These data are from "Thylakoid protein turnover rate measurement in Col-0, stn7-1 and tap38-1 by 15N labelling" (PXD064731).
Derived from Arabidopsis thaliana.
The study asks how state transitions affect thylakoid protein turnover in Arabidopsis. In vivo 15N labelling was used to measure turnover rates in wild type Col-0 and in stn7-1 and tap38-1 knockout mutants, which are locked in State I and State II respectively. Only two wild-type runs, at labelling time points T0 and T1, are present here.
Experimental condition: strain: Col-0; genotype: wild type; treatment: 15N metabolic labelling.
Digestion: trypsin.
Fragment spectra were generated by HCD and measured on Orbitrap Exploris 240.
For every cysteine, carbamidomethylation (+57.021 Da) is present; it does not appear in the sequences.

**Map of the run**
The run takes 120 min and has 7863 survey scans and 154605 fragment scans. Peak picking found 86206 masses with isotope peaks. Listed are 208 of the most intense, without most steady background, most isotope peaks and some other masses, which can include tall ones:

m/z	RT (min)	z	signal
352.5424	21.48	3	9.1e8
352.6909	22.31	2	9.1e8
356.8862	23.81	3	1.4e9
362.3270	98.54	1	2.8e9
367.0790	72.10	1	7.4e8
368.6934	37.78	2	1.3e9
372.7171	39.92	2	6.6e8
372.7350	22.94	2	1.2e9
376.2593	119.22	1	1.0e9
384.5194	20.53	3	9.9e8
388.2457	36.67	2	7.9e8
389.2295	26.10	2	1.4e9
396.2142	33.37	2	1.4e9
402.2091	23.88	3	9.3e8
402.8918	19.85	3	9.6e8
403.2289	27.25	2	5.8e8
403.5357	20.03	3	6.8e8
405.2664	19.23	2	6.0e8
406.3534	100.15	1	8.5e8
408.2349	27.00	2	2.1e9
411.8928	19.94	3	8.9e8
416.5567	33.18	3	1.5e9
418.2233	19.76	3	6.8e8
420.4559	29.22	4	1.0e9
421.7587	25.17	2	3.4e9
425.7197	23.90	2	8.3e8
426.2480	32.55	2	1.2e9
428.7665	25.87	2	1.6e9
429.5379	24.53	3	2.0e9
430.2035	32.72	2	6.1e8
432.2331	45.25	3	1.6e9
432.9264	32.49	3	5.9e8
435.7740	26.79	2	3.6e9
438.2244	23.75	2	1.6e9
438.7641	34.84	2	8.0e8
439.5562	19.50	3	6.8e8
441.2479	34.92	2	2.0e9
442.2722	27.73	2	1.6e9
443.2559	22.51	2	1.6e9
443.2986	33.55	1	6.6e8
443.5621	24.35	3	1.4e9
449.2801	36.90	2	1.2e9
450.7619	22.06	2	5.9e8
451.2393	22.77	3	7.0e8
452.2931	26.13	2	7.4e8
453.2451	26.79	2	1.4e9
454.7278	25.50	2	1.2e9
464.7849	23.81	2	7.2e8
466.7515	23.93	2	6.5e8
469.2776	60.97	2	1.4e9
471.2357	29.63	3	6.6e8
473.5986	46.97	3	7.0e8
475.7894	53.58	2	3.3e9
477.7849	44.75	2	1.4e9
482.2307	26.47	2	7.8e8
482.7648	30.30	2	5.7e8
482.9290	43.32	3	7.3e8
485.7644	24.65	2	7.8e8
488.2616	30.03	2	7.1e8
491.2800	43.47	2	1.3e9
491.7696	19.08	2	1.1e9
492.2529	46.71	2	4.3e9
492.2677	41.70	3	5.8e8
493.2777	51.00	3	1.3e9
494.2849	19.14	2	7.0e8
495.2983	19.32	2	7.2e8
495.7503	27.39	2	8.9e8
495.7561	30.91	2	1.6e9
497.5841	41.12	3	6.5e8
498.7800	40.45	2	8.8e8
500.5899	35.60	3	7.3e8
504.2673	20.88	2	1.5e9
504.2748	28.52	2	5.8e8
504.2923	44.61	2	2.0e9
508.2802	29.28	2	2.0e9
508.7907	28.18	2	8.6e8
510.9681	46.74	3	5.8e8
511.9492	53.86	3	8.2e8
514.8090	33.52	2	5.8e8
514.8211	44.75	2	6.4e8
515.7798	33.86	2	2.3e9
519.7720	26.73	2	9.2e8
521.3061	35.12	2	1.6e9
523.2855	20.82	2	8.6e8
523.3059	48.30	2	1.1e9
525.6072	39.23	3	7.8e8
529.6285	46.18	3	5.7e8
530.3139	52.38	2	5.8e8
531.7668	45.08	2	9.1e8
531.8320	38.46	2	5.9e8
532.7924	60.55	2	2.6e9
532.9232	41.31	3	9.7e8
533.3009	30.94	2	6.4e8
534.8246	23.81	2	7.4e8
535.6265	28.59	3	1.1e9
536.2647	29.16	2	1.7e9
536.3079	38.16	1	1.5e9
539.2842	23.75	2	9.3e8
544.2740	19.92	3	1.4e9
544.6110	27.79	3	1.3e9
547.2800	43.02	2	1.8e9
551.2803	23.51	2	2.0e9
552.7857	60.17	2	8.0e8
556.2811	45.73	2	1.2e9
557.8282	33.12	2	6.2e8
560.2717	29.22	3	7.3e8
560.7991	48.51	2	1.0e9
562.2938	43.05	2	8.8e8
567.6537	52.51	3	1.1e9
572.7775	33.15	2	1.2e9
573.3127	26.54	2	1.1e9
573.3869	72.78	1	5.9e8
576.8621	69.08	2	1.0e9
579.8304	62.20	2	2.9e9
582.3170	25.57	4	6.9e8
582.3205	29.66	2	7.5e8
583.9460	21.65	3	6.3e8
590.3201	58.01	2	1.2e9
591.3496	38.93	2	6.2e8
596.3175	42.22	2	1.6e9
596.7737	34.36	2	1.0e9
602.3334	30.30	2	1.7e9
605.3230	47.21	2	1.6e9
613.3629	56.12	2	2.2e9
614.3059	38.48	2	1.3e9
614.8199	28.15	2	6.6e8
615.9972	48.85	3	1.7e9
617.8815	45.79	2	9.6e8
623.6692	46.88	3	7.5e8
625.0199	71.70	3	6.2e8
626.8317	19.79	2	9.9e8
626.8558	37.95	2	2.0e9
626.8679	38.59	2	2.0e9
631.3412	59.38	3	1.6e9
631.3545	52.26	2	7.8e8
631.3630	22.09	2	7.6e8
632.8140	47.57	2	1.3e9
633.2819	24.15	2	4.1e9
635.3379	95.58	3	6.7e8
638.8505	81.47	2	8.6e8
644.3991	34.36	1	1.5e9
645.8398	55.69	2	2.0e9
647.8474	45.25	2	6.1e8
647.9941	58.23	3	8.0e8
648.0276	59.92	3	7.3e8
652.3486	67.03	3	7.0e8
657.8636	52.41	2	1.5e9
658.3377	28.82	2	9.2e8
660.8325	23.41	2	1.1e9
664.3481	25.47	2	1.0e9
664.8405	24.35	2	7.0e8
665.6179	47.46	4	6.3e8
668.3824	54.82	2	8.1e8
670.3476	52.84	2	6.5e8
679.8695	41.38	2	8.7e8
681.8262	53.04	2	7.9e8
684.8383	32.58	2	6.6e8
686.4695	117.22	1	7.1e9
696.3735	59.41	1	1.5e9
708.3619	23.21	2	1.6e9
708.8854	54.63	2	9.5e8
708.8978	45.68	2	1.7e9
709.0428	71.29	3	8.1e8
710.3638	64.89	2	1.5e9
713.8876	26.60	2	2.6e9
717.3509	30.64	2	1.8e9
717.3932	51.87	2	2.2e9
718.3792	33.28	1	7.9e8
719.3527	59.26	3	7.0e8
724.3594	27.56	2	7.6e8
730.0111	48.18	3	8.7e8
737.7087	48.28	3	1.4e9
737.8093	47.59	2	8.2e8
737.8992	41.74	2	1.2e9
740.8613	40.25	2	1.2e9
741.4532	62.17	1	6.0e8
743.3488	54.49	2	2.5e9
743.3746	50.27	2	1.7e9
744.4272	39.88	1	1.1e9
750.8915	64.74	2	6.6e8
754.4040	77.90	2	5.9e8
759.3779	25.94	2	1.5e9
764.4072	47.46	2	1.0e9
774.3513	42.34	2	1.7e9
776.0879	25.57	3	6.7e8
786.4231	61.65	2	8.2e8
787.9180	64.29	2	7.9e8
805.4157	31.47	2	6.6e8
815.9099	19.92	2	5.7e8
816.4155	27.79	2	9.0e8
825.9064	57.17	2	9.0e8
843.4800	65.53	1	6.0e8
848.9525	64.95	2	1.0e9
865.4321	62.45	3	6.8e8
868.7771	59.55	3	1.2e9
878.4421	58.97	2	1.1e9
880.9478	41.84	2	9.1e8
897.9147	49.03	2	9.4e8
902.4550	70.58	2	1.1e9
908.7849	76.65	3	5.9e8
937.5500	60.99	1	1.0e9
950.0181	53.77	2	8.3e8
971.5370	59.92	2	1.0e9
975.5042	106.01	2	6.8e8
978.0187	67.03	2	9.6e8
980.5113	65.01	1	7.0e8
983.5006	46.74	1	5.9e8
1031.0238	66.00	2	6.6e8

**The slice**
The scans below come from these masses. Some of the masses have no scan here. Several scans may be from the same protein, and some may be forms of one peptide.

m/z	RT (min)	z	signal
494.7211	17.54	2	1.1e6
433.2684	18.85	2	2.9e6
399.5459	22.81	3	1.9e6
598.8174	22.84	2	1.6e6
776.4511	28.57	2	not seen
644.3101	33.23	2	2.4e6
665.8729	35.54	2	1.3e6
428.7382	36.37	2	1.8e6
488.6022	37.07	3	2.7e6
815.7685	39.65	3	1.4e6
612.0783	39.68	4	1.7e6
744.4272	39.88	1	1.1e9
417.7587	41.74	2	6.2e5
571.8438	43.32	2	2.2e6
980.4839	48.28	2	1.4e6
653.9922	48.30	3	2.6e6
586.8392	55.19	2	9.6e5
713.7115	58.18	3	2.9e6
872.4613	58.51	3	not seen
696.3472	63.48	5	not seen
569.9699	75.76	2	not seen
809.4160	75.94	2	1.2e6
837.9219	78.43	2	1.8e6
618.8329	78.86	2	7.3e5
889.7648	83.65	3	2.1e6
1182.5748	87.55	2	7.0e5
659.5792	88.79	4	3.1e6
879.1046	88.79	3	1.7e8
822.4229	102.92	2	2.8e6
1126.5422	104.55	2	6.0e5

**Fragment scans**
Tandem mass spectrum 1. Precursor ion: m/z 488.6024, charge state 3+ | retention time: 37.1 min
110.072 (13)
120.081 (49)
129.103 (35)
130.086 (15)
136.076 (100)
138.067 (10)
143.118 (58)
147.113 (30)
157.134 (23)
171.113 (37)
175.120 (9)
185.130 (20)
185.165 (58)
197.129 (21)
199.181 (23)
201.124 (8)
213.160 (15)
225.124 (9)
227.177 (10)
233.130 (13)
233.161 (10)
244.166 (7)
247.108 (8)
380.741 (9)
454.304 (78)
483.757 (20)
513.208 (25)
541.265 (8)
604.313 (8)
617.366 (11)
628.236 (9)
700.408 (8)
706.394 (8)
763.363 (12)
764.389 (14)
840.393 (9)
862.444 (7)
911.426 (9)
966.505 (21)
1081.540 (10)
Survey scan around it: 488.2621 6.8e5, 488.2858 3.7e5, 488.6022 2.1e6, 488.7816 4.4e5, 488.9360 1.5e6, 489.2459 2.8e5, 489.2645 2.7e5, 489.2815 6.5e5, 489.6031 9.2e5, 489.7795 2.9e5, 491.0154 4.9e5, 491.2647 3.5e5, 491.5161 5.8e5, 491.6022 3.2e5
Peptide: VALVDPYHDPPLK (confidence 0.99)
Explained peaks: 136.076 [imm Y], 454.304 [y4+], 143.118 [a2+], 185.165 [int LV-CO], 171.113 [b2+], 129.103 [y1-H2O+], 147.113 [y1+], 513.208 [int DPYH], 157.134 [int AL-CO], 966.505 [y8+], 483.757 [y8++], 185.130 [int AL], 130.086 [y1-NH3+], 213.160 [int LV], 110.072 [imm H], 1081.540 [y9+], 706.394 [y6+]

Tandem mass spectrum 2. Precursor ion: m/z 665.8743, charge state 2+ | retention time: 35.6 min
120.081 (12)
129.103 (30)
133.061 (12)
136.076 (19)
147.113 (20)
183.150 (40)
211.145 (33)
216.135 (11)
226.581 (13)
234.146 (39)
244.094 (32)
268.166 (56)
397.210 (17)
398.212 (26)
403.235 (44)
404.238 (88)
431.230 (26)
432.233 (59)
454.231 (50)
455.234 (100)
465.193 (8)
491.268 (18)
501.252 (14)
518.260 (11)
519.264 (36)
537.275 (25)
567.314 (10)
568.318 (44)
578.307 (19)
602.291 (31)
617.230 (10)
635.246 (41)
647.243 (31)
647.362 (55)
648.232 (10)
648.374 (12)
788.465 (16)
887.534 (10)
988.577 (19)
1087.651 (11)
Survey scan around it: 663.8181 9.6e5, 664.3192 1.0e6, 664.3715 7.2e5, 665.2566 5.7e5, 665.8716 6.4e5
Peptide: DQVTVTQVTIAR (confidence 0.90)
Explained peaks: 244.094 [b2+], 988.577 [y9+], 788.465 [y7+], 1087.651 [y10+], 887.534 [y8+]

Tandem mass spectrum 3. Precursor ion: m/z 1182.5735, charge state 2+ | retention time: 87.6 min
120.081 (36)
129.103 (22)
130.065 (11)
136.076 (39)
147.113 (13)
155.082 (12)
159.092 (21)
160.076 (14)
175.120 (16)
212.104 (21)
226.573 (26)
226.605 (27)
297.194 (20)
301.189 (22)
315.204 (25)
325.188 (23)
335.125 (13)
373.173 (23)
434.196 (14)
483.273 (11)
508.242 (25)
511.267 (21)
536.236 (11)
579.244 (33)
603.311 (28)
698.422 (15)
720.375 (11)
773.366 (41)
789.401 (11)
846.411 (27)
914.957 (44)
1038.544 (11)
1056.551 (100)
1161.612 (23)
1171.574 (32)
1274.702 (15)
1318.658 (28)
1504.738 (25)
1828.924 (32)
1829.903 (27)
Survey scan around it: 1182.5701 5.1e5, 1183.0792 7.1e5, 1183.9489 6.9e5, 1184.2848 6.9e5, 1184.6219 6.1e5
Peptide: TDVGYPGGLWFDPLGWGSGSPAK (confidence 0.99)
Explained peaks: 1056.551 [y11+], 914.957 [y18++], 136.076 [imm Y], 120.081 [imm F], 1171.574 [y12+], 1318.658 [y13+], 603.311 [y7+], 846.411 [y9+], 315.204 [y3+], 1504.738 [y14+], 508.242 [a5+], 373.173 [b4+], 325.188 [int PGGL], 129.103 [y1-H2O+], 159.092 [imm W], 212.104 [int PGG], 511.267 [int PGGLW], 297.194 [y3-H2O+], 147.113 [y1+], 155.082 [int PG], 1038.544 [y11-H2O+], 536.236 [b5+]

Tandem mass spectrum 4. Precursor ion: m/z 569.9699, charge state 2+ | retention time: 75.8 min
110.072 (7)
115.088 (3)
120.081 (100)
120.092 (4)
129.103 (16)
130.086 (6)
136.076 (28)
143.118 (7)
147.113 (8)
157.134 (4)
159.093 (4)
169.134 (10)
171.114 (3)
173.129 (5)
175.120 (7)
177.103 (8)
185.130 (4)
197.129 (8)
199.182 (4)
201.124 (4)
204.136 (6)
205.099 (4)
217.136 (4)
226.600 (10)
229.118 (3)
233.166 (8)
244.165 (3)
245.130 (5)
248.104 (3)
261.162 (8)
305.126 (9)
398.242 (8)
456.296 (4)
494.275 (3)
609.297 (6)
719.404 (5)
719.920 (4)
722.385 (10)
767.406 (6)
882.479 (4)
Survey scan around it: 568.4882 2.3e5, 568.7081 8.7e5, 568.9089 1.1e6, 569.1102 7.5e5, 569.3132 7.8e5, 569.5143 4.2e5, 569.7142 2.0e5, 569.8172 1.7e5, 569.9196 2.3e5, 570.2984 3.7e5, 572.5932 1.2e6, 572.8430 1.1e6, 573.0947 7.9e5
Peptide: no peptide assigned

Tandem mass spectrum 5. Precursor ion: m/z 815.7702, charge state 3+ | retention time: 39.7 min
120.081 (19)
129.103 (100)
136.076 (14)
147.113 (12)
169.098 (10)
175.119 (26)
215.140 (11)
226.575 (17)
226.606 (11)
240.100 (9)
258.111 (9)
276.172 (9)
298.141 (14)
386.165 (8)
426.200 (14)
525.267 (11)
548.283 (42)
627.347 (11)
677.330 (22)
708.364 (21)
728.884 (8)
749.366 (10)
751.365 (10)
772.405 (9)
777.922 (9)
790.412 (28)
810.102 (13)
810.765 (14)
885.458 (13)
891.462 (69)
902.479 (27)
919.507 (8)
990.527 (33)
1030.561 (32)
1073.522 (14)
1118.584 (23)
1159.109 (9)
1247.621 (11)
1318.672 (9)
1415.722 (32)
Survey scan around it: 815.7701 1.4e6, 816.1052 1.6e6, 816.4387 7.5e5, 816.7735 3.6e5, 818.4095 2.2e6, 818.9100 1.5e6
Peptide: KLQQEQFKPAEQVTLEPFER (confidence 0.99)
Explained peaks: 891.462 [y7+], 548.283 [y4+], 990.527 [y8+], 1030.561 [b8+], 1415.722 [y12+], 790.412 [y6+], 902.479 [b7+], 175.119 [y1+], 1118.584 [y9+], 677.330 [y5+], 708.364 [y12++], 120.081 [imm F], 298.141 [int PAE], 426.200 [int PAEQ], 810.102 [prec-NH3+++], 885.458 [b7-NH3+], 215.140 [int TL], 1247.621 [y10+], 525.267 [int PAEQV], 627.347 [b5+], 169.098 [int PA], 772.405 [y13++], 240.100 [int QE-H2O], 777.922 [b13++], 1159.109 [y19++], 1318.672 [y11+], 276.172 [int FK], 258.111 [int QE], 386.165 [int QQE]

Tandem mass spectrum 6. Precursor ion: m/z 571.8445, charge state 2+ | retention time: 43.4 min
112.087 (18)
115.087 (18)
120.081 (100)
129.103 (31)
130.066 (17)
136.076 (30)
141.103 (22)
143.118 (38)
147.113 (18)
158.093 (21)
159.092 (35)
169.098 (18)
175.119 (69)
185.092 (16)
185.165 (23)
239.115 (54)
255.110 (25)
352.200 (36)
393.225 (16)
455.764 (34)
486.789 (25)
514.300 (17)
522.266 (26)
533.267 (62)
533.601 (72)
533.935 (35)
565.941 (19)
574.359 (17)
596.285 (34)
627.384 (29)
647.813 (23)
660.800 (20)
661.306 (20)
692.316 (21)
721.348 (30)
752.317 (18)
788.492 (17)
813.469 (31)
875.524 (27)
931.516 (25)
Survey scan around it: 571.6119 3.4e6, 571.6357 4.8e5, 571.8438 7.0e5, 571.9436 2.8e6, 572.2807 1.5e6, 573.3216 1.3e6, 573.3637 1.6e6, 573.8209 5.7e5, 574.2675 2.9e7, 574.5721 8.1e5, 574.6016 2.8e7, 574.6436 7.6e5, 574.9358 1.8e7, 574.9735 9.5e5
Peptide: GIPSTLGVLGTK (confidence 0.90)
Explained peaks: 143.118 [a2+], 129.103 [y1-H2O+], 875.524 [y9+], 486.789 [y10++], 147.113 [y1+], 788.492 [y8+], 574.359 [y6+]

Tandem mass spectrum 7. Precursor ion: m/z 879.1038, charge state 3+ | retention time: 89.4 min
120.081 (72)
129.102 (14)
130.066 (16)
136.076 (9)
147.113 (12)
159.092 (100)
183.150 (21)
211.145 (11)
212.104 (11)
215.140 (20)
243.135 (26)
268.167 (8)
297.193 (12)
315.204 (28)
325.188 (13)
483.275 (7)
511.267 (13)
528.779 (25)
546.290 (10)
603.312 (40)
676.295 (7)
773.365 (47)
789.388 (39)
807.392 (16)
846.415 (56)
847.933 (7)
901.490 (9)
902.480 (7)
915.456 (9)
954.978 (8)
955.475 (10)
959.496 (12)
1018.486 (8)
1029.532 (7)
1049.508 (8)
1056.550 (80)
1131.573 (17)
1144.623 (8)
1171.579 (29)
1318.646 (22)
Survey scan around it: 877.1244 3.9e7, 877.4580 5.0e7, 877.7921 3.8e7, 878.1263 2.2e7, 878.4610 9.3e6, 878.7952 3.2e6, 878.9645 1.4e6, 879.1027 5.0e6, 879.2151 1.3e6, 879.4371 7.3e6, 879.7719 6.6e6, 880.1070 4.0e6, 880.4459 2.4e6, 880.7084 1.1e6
Compared with scan 3, the neutral mass is about 271.16 Da heavier. Shared peaks include scan 3's y1+, y3+, y7+, y9+, y11+, y12+ and y13+. Shifted by that mass: that scan's b5+ to 807.392 (b8+ here).
Peptide: LTGTDVGYPGGLWFDPLGWGSGSPAK (confidence 0.99)
Explained peaks: 159.092 [imm W], 1056.550 [y11+], 120.081 [imm F], 846.415 [y9+], 603.312 [y7+], 789.388 [y8+], 1171.579 [y12+], 315.204 [y3+], 528.779 [y11++], 1318.646 [y13+], 183.150 [int PL-CO], 215.140 [b2+], 1131.573 [b12+], 807.392 [b8+], 129.102 [y1-H2O+], 325.188 [int PGGL], 511.267 [int PGGLW], 147.113 [y1+], 297.193 [y3-H2O+], 959.496 [y10+], 212.104 [int PGG], 211.145 [int PL], 546.290 [y6+], 136.076 [imm Y], 1018.486 [b11+], 268.167 [int PLG]

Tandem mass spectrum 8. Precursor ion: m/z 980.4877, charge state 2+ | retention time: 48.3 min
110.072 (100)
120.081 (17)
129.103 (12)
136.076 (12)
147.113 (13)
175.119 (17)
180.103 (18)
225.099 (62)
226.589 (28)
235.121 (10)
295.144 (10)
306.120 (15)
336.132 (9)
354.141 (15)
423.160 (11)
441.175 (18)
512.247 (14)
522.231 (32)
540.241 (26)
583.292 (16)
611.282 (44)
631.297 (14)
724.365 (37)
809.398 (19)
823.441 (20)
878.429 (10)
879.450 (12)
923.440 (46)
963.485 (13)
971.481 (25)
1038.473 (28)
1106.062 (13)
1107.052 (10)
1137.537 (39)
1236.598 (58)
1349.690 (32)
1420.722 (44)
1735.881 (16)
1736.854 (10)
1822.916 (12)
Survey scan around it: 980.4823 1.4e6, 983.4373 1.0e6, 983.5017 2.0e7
Peptide: HSESVAIVVDNPEFFNR (confidence 0.85); else HSESVALVVDNPEFFNR (confidence 0.15)
I/L variants: identical fragment masses.
Explained peaks, taking the likeliest candidate: 110.072 [imm H], 225.099 [b2+], 1236.598 [y10+], 923.440 [y7+], 611.282 [b6+], 1420.722 [y12+], 1137.537 [y9+], 724.365 [b7+], 1349.690 [y11+], 522.231 [b5-H2O+], 1038.473 [y8+], 540.241 [b5+], 971.481 [prec-H2O++], 823.441 [b8+], 809.398 [y6+], 441.175 [b4+], 175.119 [y1+], 120.081 [imm F], 583.292 [y4+], 1735.881 [y15+], 354.141 [b3+], 512.247 [a5+], 1822.916 [y16+], 423.160 [b4-H2O+], 295.144 [int FF], 336.132 [b3-H2O+]

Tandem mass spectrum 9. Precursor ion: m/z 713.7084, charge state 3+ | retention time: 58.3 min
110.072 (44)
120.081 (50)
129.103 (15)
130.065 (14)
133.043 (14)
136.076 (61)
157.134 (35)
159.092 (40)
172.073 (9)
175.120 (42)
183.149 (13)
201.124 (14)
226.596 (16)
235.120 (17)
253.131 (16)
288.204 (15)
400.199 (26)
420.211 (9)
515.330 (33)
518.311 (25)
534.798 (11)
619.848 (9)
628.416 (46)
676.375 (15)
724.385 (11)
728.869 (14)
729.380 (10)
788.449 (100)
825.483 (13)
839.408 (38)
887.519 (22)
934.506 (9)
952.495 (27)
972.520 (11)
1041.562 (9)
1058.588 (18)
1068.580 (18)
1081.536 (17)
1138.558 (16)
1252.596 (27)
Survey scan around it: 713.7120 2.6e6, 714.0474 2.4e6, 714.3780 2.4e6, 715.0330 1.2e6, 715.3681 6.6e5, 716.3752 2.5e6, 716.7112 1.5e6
Peptide: VYHPNIDLEGNVCLNILR (confidence 0.99)
Explained peaks: 788.449 [y6+], 136.076 [imm Y], 628.416 [y5+], 110.072 [imm H], 175.120 [y1+], 839.408 [b7+], 515.330 [y4+], 1252.596 [b11+], 952.495 [b8+], 400.199 [b3+], 887.519 [y7+], 1058.588 [y9+], 1081.536 [b9+], 235.120 [int HP], 1138.558 [b10+], 288.204 [y2+], 133.043 [imm C(cam)], 724.385 [b6+], 172.073 [int GN], 1041.562 [y9-NH3+], 420.211 [b7++]

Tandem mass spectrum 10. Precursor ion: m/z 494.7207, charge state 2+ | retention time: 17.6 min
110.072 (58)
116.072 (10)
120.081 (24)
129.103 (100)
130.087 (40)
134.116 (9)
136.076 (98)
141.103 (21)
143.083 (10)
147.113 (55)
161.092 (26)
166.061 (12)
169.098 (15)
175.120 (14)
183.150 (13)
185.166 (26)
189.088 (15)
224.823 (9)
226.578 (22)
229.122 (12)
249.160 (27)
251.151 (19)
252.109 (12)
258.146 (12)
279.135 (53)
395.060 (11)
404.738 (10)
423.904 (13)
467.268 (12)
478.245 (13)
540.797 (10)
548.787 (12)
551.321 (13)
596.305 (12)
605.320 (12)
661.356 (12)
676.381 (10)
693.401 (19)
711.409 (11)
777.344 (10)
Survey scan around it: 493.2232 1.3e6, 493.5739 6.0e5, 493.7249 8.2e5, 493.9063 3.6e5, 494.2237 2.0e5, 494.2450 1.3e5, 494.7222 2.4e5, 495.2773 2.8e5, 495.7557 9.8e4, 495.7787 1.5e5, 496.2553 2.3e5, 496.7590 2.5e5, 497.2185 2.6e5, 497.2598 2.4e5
Peptide: no confident match

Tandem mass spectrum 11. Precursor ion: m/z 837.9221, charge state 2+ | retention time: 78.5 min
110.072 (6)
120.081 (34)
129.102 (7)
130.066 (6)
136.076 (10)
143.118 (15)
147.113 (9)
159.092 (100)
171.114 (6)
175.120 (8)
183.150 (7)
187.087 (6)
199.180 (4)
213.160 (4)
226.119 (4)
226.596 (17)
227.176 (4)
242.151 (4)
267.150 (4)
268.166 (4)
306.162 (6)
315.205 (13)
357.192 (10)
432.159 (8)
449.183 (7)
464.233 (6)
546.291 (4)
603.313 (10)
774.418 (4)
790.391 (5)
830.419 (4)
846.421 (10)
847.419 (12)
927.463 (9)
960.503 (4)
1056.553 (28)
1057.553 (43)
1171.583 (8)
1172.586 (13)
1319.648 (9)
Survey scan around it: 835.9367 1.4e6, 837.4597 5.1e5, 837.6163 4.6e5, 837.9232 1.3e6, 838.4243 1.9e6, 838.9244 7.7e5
Against scan 3, the neutral mass is about 689.30 Da lighter. Recurring here: that scan's y1+, y3+, y7+, y9+, y11+ and y12+.
Peptide: GLWFDPLGWGSGSPAK (confidence 0.99)
Explained peaks: 159.092 [imm W], 120.081 [imm F], 1056.553 [y11+], 143.118 [a2+], 315.205 [y3+], 603.313 [y7+], 357.192 [b3+], 846.421 [y9+], 147.113 [y1+], 1171.583 [y12+], 129.102 [y1-H2O+], 449.183 [int WFD], 171.114 [b2+], 268.166 [int PLG], 546.291 [y6+]

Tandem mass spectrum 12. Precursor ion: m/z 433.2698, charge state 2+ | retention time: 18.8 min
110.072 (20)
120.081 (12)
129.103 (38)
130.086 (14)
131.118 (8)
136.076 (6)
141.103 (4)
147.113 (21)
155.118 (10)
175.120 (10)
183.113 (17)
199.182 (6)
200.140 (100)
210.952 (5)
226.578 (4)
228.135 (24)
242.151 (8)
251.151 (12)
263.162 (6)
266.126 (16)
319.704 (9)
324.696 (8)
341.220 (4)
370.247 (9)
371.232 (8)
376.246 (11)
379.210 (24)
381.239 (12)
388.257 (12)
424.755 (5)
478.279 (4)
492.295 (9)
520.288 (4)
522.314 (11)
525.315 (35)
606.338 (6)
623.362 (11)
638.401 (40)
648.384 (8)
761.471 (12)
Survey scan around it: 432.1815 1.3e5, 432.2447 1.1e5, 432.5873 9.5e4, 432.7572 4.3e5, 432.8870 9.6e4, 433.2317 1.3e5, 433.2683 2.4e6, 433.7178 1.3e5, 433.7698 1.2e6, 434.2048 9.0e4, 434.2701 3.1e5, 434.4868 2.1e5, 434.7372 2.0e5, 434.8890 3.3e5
Peptide: NLLHQIK (confidence 0.99)
Explained peaks: 200.140 [a2+], 638.401 [y5+], 129.103 [y1-H2O+], 525.315 [y4+], 228.135 [b2+], 379.210 [int LHQ], 147.113 [y1+], 110.072 [imm H], 266.126 [int HQ], 130.086 [y1-NH3+], 251.151 [int LH], 388.257 [y3+], 376.246 [y6++], 319.704 [y5++], 492.295 [int LLHQ], 370.247 [y3-H2O+], 242.151 [int QI], 371.232 [y3-NH3+], 606.338 [b5+], 263.162 [y4++], 424.755 [prec-NH3++], 341.220 [b3+], 478.279 [b4+]

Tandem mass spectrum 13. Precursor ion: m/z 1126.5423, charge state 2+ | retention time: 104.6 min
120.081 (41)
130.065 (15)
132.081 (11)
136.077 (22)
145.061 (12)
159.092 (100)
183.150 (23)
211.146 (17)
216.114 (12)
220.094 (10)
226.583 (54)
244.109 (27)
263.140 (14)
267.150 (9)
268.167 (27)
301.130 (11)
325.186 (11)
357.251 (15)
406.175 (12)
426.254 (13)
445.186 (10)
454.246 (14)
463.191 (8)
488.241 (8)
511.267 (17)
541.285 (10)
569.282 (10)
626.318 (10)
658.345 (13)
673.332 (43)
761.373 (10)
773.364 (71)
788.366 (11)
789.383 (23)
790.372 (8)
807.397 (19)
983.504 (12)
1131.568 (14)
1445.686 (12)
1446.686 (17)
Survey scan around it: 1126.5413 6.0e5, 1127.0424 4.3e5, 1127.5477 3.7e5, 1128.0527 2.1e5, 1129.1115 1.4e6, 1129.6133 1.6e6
Against scan 7, this peptide measures about 383.22 Da lighter. Shared peaks include scan 7's b8+ and b12+. Moved by the same mass: scan 7's y7+ to 220.094 (y3+ here), y8+ to 406.175 (y4+ here), y9+ to 463.191 (y5+ here), y11+ to 673.332 (y7+ here), y12+ to 788.366 (y8+ here).
Peptide: LTGTDVGYPGGLWFDPLGWGSG (confidence 0.90)
Explained peaks: 159.092 [imm W], 673.332 [y7+], 120.081 [imm F], 268.167 [int PLG], 244.109 [int GW], 183.150 [int PL-CO], 789.383 [b8-H2O+], 136.077 [imm Y], 807.397 [b8+], 1446.686 [b14-H2O+], 211.146 [int PL], 511.267 [int PGGLW], 1131.568 [b12+], 454.246 [int PLGW], 406.175 [y4+], 1445.686 [y14+], 145.061 [y2-H2O+], 216.114 [int GW-CO], 301.130 [int GWG], 788.366 [y8+], 325.186 [int PGGL], 445.186 [y5-H2O+], 569.282 [b6-H2O+], 626.318 [b7-H2O+], 220.094 [y3+], 463.191 [y5+], 488.241 [b5+]

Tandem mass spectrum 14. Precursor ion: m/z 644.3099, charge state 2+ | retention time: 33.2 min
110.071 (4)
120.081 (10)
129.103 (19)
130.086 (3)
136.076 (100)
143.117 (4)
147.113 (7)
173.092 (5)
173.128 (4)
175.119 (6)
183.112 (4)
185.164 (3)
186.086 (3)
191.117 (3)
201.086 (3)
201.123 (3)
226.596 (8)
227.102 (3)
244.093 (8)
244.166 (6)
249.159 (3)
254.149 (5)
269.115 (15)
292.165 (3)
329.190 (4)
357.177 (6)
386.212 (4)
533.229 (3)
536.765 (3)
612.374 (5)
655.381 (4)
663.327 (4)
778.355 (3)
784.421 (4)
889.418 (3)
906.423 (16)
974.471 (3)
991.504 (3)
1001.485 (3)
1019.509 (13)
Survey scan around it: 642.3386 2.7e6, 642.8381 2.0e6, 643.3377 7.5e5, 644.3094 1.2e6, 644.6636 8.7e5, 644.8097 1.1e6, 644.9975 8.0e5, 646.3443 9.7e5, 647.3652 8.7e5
Peptide: YKEEIDQLYS (confidence 0.99)
Explained peaks: 136.076 [imm Y], 906.423 [b7+], 269.115 [y2+], 1019.509 [b8+], 244.093 [int DQ], 357.177 [int IDQ], 663.327 [b5+], 778.355 [b6+], 533.229 [b4-NH3+], 1001.485 [b8-H2O+], 292.165 [b2+], 991.504 [a8+]

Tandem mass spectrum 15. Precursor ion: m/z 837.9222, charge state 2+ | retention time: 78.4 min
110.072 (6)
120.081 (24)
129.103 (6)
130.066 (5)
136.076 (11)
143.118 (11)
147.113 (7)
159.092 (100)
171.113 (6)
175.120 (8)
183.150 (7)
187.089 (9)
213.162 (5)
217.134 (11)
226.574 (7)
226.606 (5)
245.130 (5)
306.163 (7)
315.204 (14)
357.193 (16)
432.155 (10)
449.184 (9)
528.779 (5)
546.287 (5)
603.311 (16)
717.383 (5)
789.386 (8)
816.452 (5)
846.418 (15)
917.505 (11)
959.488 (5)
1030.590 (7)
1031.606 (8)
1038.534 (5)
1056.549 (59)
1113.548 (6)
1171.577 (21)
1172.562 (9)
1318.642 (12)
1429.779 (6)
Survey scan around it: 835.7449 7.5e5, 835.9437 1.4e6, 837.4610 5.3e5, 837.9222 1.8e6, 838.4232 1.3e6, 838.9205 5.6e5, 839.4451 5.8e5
Same precursor as scan 11 and at about the same time. Shared peaks include that scan's b3+, y1+, y3+, y6+, y7+, y9+, y11+ and y12+.
Peptide: GLWFDPLGWGSGSPAK (confidence 0.99)
Explained peaks: 159.092 [imm W], 1056.549 [y11+], 120.081 [imm F], 1171.577 [y12+], 357.193 [b3+], 603.311 [y7+], 846.418 [y9+], 315.204 [y3+], 1318.642 [y13+], 143.118 [a2+], 449.184 [int WFD], 789.386 [y8+], 147.113 [y1+], 129.103 [y1-H2O+], 171.113 [b2+], 959.488 [y10+], 546.287 [y6+], 528.779 [y11++], 1038.534 [y11-H2O+]

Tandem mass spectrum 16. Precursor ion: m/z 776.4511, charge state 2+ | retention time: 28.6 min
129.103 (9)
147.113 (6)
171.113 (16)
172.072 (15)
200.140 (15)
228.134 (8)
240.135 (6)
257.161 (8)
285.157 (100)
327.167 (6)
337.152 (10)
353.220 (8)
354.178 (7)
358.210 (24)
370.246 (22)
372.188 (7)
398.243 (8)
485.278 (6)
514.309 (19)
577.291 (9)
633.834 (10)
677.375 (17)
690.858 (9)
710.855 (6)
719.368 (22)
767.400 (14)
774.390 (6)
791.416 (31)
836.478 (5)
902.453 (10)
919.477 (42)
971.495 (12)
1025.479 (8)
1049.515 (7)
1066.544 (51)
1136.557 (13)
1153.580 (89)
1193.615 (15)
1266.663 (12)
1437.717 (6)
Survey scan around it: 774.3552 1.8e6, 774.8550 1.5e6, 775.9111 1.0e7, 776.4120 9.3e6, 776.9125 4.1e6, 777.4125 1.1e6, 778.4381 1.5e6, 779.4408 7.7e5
Peptide: LGAIIIPNKEEAQR (confidence 0.60); else something else (confidence 0.40)
Explained peaks: 1066.544 [y9-H2O+], 171.113 [b2+], 971.495 [y8+]

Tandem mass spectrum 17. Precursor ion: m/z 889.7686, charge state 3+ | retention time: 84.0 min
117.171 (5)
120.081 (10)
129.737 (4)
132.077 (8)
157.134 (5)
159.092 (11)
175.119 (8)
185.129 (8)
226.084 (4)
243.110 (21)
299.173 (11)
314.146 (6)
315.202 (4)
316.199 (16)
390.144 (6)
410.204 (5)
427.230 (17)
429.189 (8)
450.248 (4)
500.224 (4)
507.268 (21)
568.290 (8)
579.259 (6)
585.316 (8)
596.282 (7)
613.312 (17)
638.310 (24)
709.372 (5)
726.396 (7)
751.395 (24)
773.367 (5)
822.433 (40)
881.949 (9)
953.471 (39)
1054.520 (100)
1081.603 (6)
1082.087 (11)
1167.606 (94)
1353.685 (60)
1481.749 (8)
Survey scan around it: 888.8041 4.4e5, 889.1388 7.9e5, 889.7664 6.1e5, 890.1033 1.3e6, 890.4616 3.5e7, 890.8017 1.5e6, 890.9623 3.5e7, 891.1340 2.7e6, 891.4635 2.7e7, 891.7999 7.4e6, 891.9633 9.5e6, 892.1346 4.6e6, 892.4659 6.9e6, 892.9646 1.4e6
Peptide: no peptide assigned

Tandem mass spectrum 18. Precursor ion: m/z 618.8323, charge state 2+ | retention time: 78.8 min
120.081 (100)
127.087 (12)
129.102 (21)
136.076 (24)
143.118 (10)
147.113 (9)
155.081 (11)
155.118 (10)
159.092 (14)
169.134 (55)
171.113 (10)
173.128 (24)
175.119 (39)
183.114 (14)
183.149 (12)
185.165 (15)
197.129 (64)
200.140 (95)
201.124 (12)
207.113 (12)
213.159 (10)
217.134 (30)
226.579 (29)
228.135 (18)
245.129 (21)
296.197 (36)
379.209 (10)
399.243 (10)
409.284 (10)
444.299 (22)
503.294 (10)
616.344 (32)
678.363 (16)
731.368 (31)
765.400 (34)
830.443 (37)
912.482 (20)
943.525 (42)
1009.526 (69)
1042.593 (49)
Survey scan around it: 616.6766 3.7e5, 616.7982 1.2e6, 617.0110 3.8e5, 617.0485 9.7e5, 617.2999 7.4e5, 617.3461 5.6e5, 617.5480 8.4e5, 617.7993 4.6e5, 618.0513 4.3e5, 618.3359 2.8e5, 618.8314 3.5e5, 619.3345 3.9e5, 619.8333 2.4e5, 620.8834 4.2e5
Peptide: NIPFSWIFGR (confidence 0.99)
Explained peaks: 120.081 [imm F], 200.140 [a2+], 1009.526 [y8+], 175.119 [y1+], 765.400 [y6+], 912.482 [y7+], 228.135 [b2+], 678.363 [y5+], 159.092 [imm W], 379.209 [y3+]

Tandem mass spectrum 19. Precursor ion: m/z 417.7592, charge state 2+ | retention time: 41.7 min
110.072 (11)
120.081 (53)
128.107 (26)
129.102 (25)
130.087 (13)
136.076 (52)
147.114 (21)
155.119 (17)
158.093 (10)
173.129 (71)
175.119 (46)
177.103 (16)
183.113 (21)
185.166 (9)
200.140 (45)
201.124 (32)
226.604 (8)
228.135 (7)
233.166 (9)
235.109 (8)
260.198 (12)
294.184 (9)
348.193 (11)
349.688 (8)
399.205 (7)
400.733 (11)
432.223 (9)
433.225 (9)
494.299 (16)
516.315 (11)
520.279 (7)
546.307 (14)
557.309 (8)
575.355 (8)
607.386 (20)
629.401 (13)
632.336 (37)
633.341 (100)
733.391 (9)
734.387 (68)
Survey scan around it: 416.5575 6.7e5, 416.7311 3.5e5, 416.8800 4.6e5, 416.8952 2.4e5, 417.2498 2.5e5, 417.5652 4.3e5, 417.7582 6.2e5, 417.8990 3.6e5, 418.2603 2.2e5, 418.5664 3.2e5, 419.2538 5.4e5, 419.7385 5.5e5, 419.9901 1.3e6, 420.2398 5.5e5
Peptide: NLLAYLK (confidence 0.85); else NLLAYIK (confidence 0.10)
I/L variants: identical fragment masses.
Explained peaks, taking the likeliest candidate: 136.076 [imm Y], 200.140 [a2+], 129.102 [y1-H2O+], 147.114 [y1+], 607.386 [y5+], 494.299 [y4+], 130.087 [y1-NH3+], 260.198 [y2+], 348.193 [int LAY], 557.309 [b5-H2O+], 228.135 [b2+]

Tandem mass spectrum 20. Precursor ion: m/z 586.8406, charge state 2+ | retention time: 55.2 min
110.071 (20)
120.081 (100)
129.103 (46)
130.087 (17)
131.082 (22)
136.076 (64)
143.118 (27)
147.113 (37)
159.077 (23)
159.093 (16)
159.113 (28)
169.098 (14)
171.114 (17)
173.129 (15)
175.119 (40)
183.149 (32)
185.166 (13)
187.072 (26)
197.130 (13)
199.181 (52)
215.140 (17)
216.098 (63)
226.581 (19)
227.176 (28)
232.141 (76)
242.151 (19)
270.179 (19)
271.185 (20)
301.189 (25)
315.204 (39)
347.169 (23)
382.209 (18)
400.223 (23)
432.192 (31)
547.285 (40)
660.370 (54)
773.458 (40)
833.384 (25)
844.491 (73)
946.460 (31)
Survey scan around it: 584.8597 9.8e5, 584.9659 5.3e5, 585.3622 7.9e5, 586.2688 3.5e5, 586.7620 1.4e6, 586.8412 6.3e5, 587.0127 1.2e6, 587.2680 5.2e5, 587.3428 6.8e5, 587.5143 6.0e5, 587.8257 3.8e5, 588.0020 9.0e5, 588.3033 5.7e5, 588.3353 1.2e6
Peptide: SAGLAILSLN(deam)GR (confidence 0.99)
Explained peaks: 232.141 [y2+], 844.491 [y8+], 216.098 [b3+], 660.370 [y6+], 547.285 [y5+], 175.119 [y1+], 773.458 [y7+], 159.077 [b2+], 400.223 [b5+], 347.169 [y3+], 131.082 [a2+], 242.151 [int AGL], 382.209 [b5-H2O+]

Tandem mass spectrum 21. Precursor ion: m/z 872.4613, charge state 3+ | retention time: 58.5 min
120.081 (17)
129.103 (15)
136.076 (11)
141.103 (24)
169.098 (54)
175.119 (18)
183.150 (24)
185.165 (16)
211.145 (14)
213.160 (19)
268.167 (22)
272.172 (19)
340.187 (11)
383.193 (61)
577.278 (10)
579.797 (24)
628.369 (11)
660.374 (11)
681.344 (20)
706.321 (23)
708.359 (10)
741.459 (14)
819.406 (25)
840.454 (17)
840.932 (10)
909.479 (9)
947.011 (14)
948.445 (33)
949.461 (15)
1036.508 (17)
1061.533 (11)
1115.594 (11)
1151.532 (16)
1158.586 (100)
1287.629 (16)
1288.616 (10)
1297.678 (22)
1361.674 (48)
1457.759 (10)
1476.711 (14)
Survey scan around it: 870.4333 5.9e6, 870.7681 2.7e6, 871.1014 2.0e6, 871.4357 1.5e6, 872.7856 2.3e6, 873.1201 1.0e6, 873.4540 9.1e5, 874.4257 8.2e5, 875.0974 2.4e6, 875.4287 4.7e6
Peptide: AKDTIVLSTGENVEPLEIEEAAMR (confidence 0.90)
Explained peaks: 1158.586 [y10+], 948.445 [y8+], 819.406 [y7+], 579.797 [y10++], 706.321 [y6+], 175.119 [y1+], 1287.629 [y11+], 741.459 [b7+], 628.369 [b6+], 1115.594 [b11+], 340.187 [int EPL], 1061.533 [y9+], 1457.759 [b14+], 577.278 [y5+]

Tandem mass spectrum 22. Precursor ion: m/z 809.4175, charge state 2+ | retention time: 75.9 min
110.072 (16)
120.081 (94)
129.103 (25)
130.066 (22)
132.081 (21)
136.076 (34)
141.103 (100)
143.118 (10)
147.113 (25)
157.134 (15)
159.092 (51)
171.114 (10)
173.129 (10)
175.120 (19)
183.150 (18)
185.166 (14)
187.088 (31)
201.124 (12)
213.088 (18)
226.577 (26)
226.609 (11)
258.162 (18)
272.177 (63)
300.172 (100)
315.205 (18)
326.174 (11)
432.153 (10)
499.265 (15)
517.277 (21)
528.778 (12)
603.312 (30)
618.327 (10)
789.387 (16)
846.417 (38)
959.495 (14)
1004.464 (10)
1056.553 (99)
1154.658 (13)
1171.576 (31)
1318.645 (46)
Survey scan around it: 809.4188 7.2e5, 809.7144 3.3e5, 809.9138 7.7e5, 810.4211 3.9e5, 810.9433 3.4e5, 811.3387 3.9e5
Against scan 11, this peptide measures about 57.01 Da lighter. The peaks in common include that scan's y1+, y3+, y7+, y9+, y11+ and y12+.
Peptide: LWFDPLGWGSGSPAK (confidence 0.99)
Explained peaks: 300.172 [b2+], 1056.553 [y11+], 120.081 [imm F], 272.177 [a2+], 159.092 [imm W], 1318.645 [y13+], 846.417 [y9+], 1171.576 [y12+], 603.312 [y7+], 129.103 [y1-H2O+], 147.113 [y1+], 213.088 [int DP], 315.205 [y3+], 789.387 [y8+], 959.495 [y10+], 201.124 [y2-NH3+], 528.778 [y11++], 326.174 [int DPL], 171.114 [int LG], 143.118 [int LG-CO]

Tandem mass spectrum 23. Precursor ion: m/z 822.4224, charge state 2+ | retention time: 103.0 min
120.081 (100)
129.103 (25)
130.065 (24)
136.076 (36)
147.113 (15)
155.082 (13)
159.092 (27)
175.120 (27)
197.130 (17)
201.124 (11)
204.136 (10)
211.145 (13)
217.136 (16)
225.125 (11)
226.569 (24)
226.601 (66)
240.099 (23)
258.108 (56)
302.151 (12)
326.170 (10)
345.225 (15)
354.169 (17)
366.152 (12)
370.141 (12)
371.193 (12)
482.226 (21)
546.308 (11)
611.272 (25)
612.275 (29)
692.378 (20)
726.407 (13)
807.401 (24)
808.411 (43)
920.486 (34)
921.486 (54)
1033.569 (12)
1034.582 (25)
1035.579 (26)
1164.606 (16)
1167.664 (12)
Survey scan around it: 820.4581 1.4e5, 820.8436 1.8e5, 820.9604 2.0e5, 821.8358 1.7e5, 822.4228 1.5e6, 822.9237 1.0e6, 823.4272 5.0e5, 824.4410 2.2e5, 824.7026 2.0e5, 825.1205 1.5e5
Peptide: (pyro)-QLEQEILDFAEGLR (confidence 0.99)
Explained peaks: 120.081 [imm F], 258.108 [int AEG], 920.486 [y8+], 175.120 [y1+], 611.272 [b5+], 807.401 [y7+], 240.099 [int AEG-H2O], 482.226 [b4+], 692.378 [y6+], 197.130 [a2+], 354.169 [b3+], 345.225 [y3+], 1033.569 [y9+], 371.193 [int LEQ], 225.125 [b2+], 326.170 [a3+]

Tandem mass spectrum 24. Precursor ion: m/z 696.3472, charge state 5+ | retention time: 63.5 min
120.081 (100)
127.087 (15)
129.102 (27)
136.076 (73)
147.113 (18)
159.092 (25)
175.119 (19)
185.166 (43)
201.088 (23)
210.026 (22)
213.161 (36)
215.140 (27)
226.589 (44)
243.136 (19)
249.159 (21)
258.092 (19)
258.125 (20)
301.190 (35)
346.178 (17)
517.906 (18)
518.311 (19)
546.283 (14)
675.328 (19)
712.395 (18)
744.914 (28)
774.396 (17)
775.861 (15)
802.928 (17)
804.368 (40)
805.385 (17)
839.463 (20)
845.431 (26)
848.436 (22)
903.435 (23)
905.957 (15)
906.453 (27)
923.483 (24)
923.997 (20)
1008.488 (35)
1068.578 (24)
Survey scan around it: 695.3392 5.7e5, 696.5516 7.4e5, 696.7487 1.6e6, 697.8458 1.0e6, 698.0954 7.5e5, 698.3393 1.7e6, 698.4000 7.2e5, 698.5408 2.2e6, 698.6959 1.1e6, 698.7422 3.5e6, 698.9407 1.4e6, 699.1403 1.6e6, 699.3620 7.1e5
Peptide: VLYLGAASGTTVSHVSDLVGPEGCVYAVEFSHR (confidence 0.90)
Explained peaks: 120.081 [imm F], 136.076 [imm Y], 185.166 [a2+], 804.368 [y14++], 213.161 [b2+], 1008.488 [y8+], 845.431 [y7+], 675.328 [y5+], 175.119 [y1+], 774.396 [y6+], 775.861 [y13++], 546.283 [y4+]

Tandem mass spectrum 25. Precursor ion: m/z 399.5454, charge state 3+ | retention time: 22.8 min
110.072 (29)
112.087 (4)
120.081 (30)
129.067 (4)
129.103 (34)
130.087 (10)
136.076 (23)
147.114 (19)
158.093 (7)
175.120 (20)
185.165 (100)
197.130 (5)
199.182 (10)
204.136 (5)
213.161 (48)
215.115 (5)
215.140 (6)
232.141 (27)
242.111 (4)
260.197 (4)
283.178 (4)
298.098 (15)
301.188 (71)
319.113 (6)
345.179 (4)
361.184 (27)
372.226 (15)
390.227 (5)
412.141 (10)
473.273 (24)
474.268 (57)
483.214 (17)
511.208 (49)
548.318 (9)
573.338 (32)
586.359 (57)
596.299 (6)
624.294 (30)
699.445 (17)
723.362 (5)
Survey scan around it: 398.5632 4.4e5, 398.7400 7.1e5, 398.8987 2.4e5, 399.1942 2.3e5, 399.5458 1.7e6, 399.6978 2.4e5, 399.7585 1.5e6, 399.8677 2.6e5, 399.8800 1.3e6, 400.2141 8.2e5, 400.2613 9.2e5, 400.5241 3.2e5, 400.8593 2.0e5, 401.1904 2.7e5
Peptide: HCGGVIVLEGR (confidence 0.99)
Explained peaks: 474.268 [y4+], 511.208 [b5+], 573.338 [y5+], 624.294 [b6+], 110.072 [imm H], 232.141 [y2+], 361.184 [y3+], 175.120 [y1+], 483.214 [a5+], 298.098 [b2+], 412.141 [b4+], 158.093 [y1-NH3+], 596.299 [a6+], 723.362 [b7+], 215.115 [y2-NH3+], 112.087 [imm R-NH3]
Likely also present: VIITAPGK/2 at m/z 399.76, with 147.114 [y1+], 204.136 [y2+], 213.161 [b2+], 301.188 [y3+], 372.226 [y4+], 473.273 [y5+], 586.359 [y6+], 699.445 [y7+]

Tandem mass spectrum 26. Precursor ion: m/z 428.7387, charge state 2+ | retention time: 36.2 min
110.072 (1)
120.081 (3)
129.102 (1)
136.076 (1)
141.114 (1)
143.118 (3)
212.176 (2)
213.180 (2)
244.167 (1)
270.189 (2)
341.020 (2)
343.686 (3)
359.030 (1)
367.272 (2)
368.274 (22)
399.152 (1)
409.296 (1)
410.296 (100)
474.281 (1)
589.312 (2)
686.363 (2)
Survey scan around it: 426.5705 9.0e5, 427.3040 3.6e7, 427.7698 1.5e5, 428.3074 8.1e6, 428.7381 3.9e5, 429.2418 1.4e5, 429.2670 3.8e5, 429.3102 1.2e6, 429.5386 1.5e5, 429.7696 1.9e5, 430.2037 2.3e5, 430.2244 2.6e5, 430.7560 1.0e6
Peptide: AVPDIWR (confidence 0.90)
Explained peaks: 343.686 [y5++], 143.118 [a2+], 686.363 [y5+], 589.312 [y4+], 474.281 [y3+]

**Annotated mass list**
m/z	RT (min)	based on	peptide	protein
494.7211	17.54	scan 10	unlabelled	-
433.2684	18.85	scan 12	NLLHQIK	AAE15
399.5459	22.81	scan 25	HCGGVIVLEGR	AAE15
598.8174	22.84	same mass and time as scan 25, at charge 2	HCGGVIVLEGR	AAE15
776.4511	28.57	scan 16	LGAIIIPNKEEAQR (uncertain)	AAE15, if the peptide is right
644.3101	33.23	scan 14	YKEEIDQLYS	AAE15
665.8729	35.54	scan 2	DQVTVTQVTIAR	PFD3
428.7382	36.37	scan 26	AVPDIWR	AAE15
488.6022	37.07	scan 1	VALVDPYHDPPLK	AAE15
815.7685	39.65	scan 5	KLQQEQFKPAEQVTLEPFER	FIB1 (or a close relative)
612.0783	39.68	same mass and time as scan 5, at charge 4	KLQQEQFKPAEQVTLEPFER	FIB1 (or a close relative)
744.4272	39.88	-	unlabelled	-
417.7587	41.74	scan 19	NLLAYLK	S-ACP-DES1 (or a close relative)
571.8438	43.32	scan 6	GIPSTLGVLGTK	At5g14430
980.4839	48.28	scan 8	HSESVAIVVDNPEFFNR	AAE15 (or a close relative)
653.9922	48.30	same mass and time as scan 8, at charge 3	HSESVAIVVDNPEFFNR	AAE15 (or a close relative)
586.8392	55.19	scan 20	SAGLAILSLN(deam)GR	UBP1B
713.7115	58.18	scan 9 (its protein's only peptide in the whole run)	VYHPNIDLEGNVCLNILR	RCE1 (or a close relative) (rests on one peptide)
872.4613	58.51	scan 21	AKDTIVLSTGENVEPLEIEEAAMR	AAE15 (or a close relative)
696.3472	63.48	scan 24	VLYLGAASGTTVSHVSDLVGPEGCVYAVEFSHR	FIB1 (or a close relative)
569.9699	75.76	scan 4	unlabelled	-
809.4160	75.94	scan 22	LWFDPLGWGSGSPAK	LHCA2
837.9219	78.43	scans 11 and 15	GLWFDPLGWGSGSPAK	LHCA2
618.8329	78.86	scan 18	NIPFSWIFGR	S-ACP-DES1 (or a close relative)
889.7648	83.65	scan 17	unlabelled	-
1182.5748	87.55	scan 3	TDVGYPGGLWFDPLGWGSGSPAK	LHCA2
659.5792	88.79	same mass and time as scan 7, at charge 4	LTGTDVGYPGGLWFDPLGWGSGSPAK	LHCA2
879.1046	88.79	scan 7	LTGTDVGYPGGLWFDPLGWGSGSPAK	LHCA2
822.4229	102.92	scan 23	(pyro)-QLEQEILDFAEGLR	AAE15
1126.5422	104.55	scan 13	LTGTDVGYPGGLWFDPLGWGSG	LHCA2

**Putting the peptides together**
- Scans 1, 8, 12, 14, 21, 23, 25 and 26: 8 peptides of Long-chain-fatty-acid--[acyl-carrier-protein] ligase AEE15, chloroplastic (AAE15, Q8W471). These scans cover residues 98-104, 114-126, 131-144, 196-212, 303-309, 593-627 and 718-727 of its 727 residues. 2 of the peptides could also come from a close relative. Scan 16 may belong here too.
- Scans 3, 7, 11, 13, 15 and 22: 5 peptides of Photosystem I chlorophyll a/b-binding protein 2, chloroplastic (LHCA2, Q9SYW8). These scans cover residues 176-201 of its 257 residues.
- Scans 5 and 24: 2 peptides of rRNA 2'-O-methyltransferase fibrillarin 1 (FIB1, Q9FEF8). These scans cover residues 147-179 and 269-288 of its 308 residues. Each could also come from a close relative.
- Scans 18 and 19: 2 peptides of Stearoyl-[acyl-carrier-protein] 9-desaturase 1, chloroplastic (S-ACP-DES1, Q9LF04). These scans cover residues 80-86 and 381-390 of its 394 residues. Each could also come from a close relative.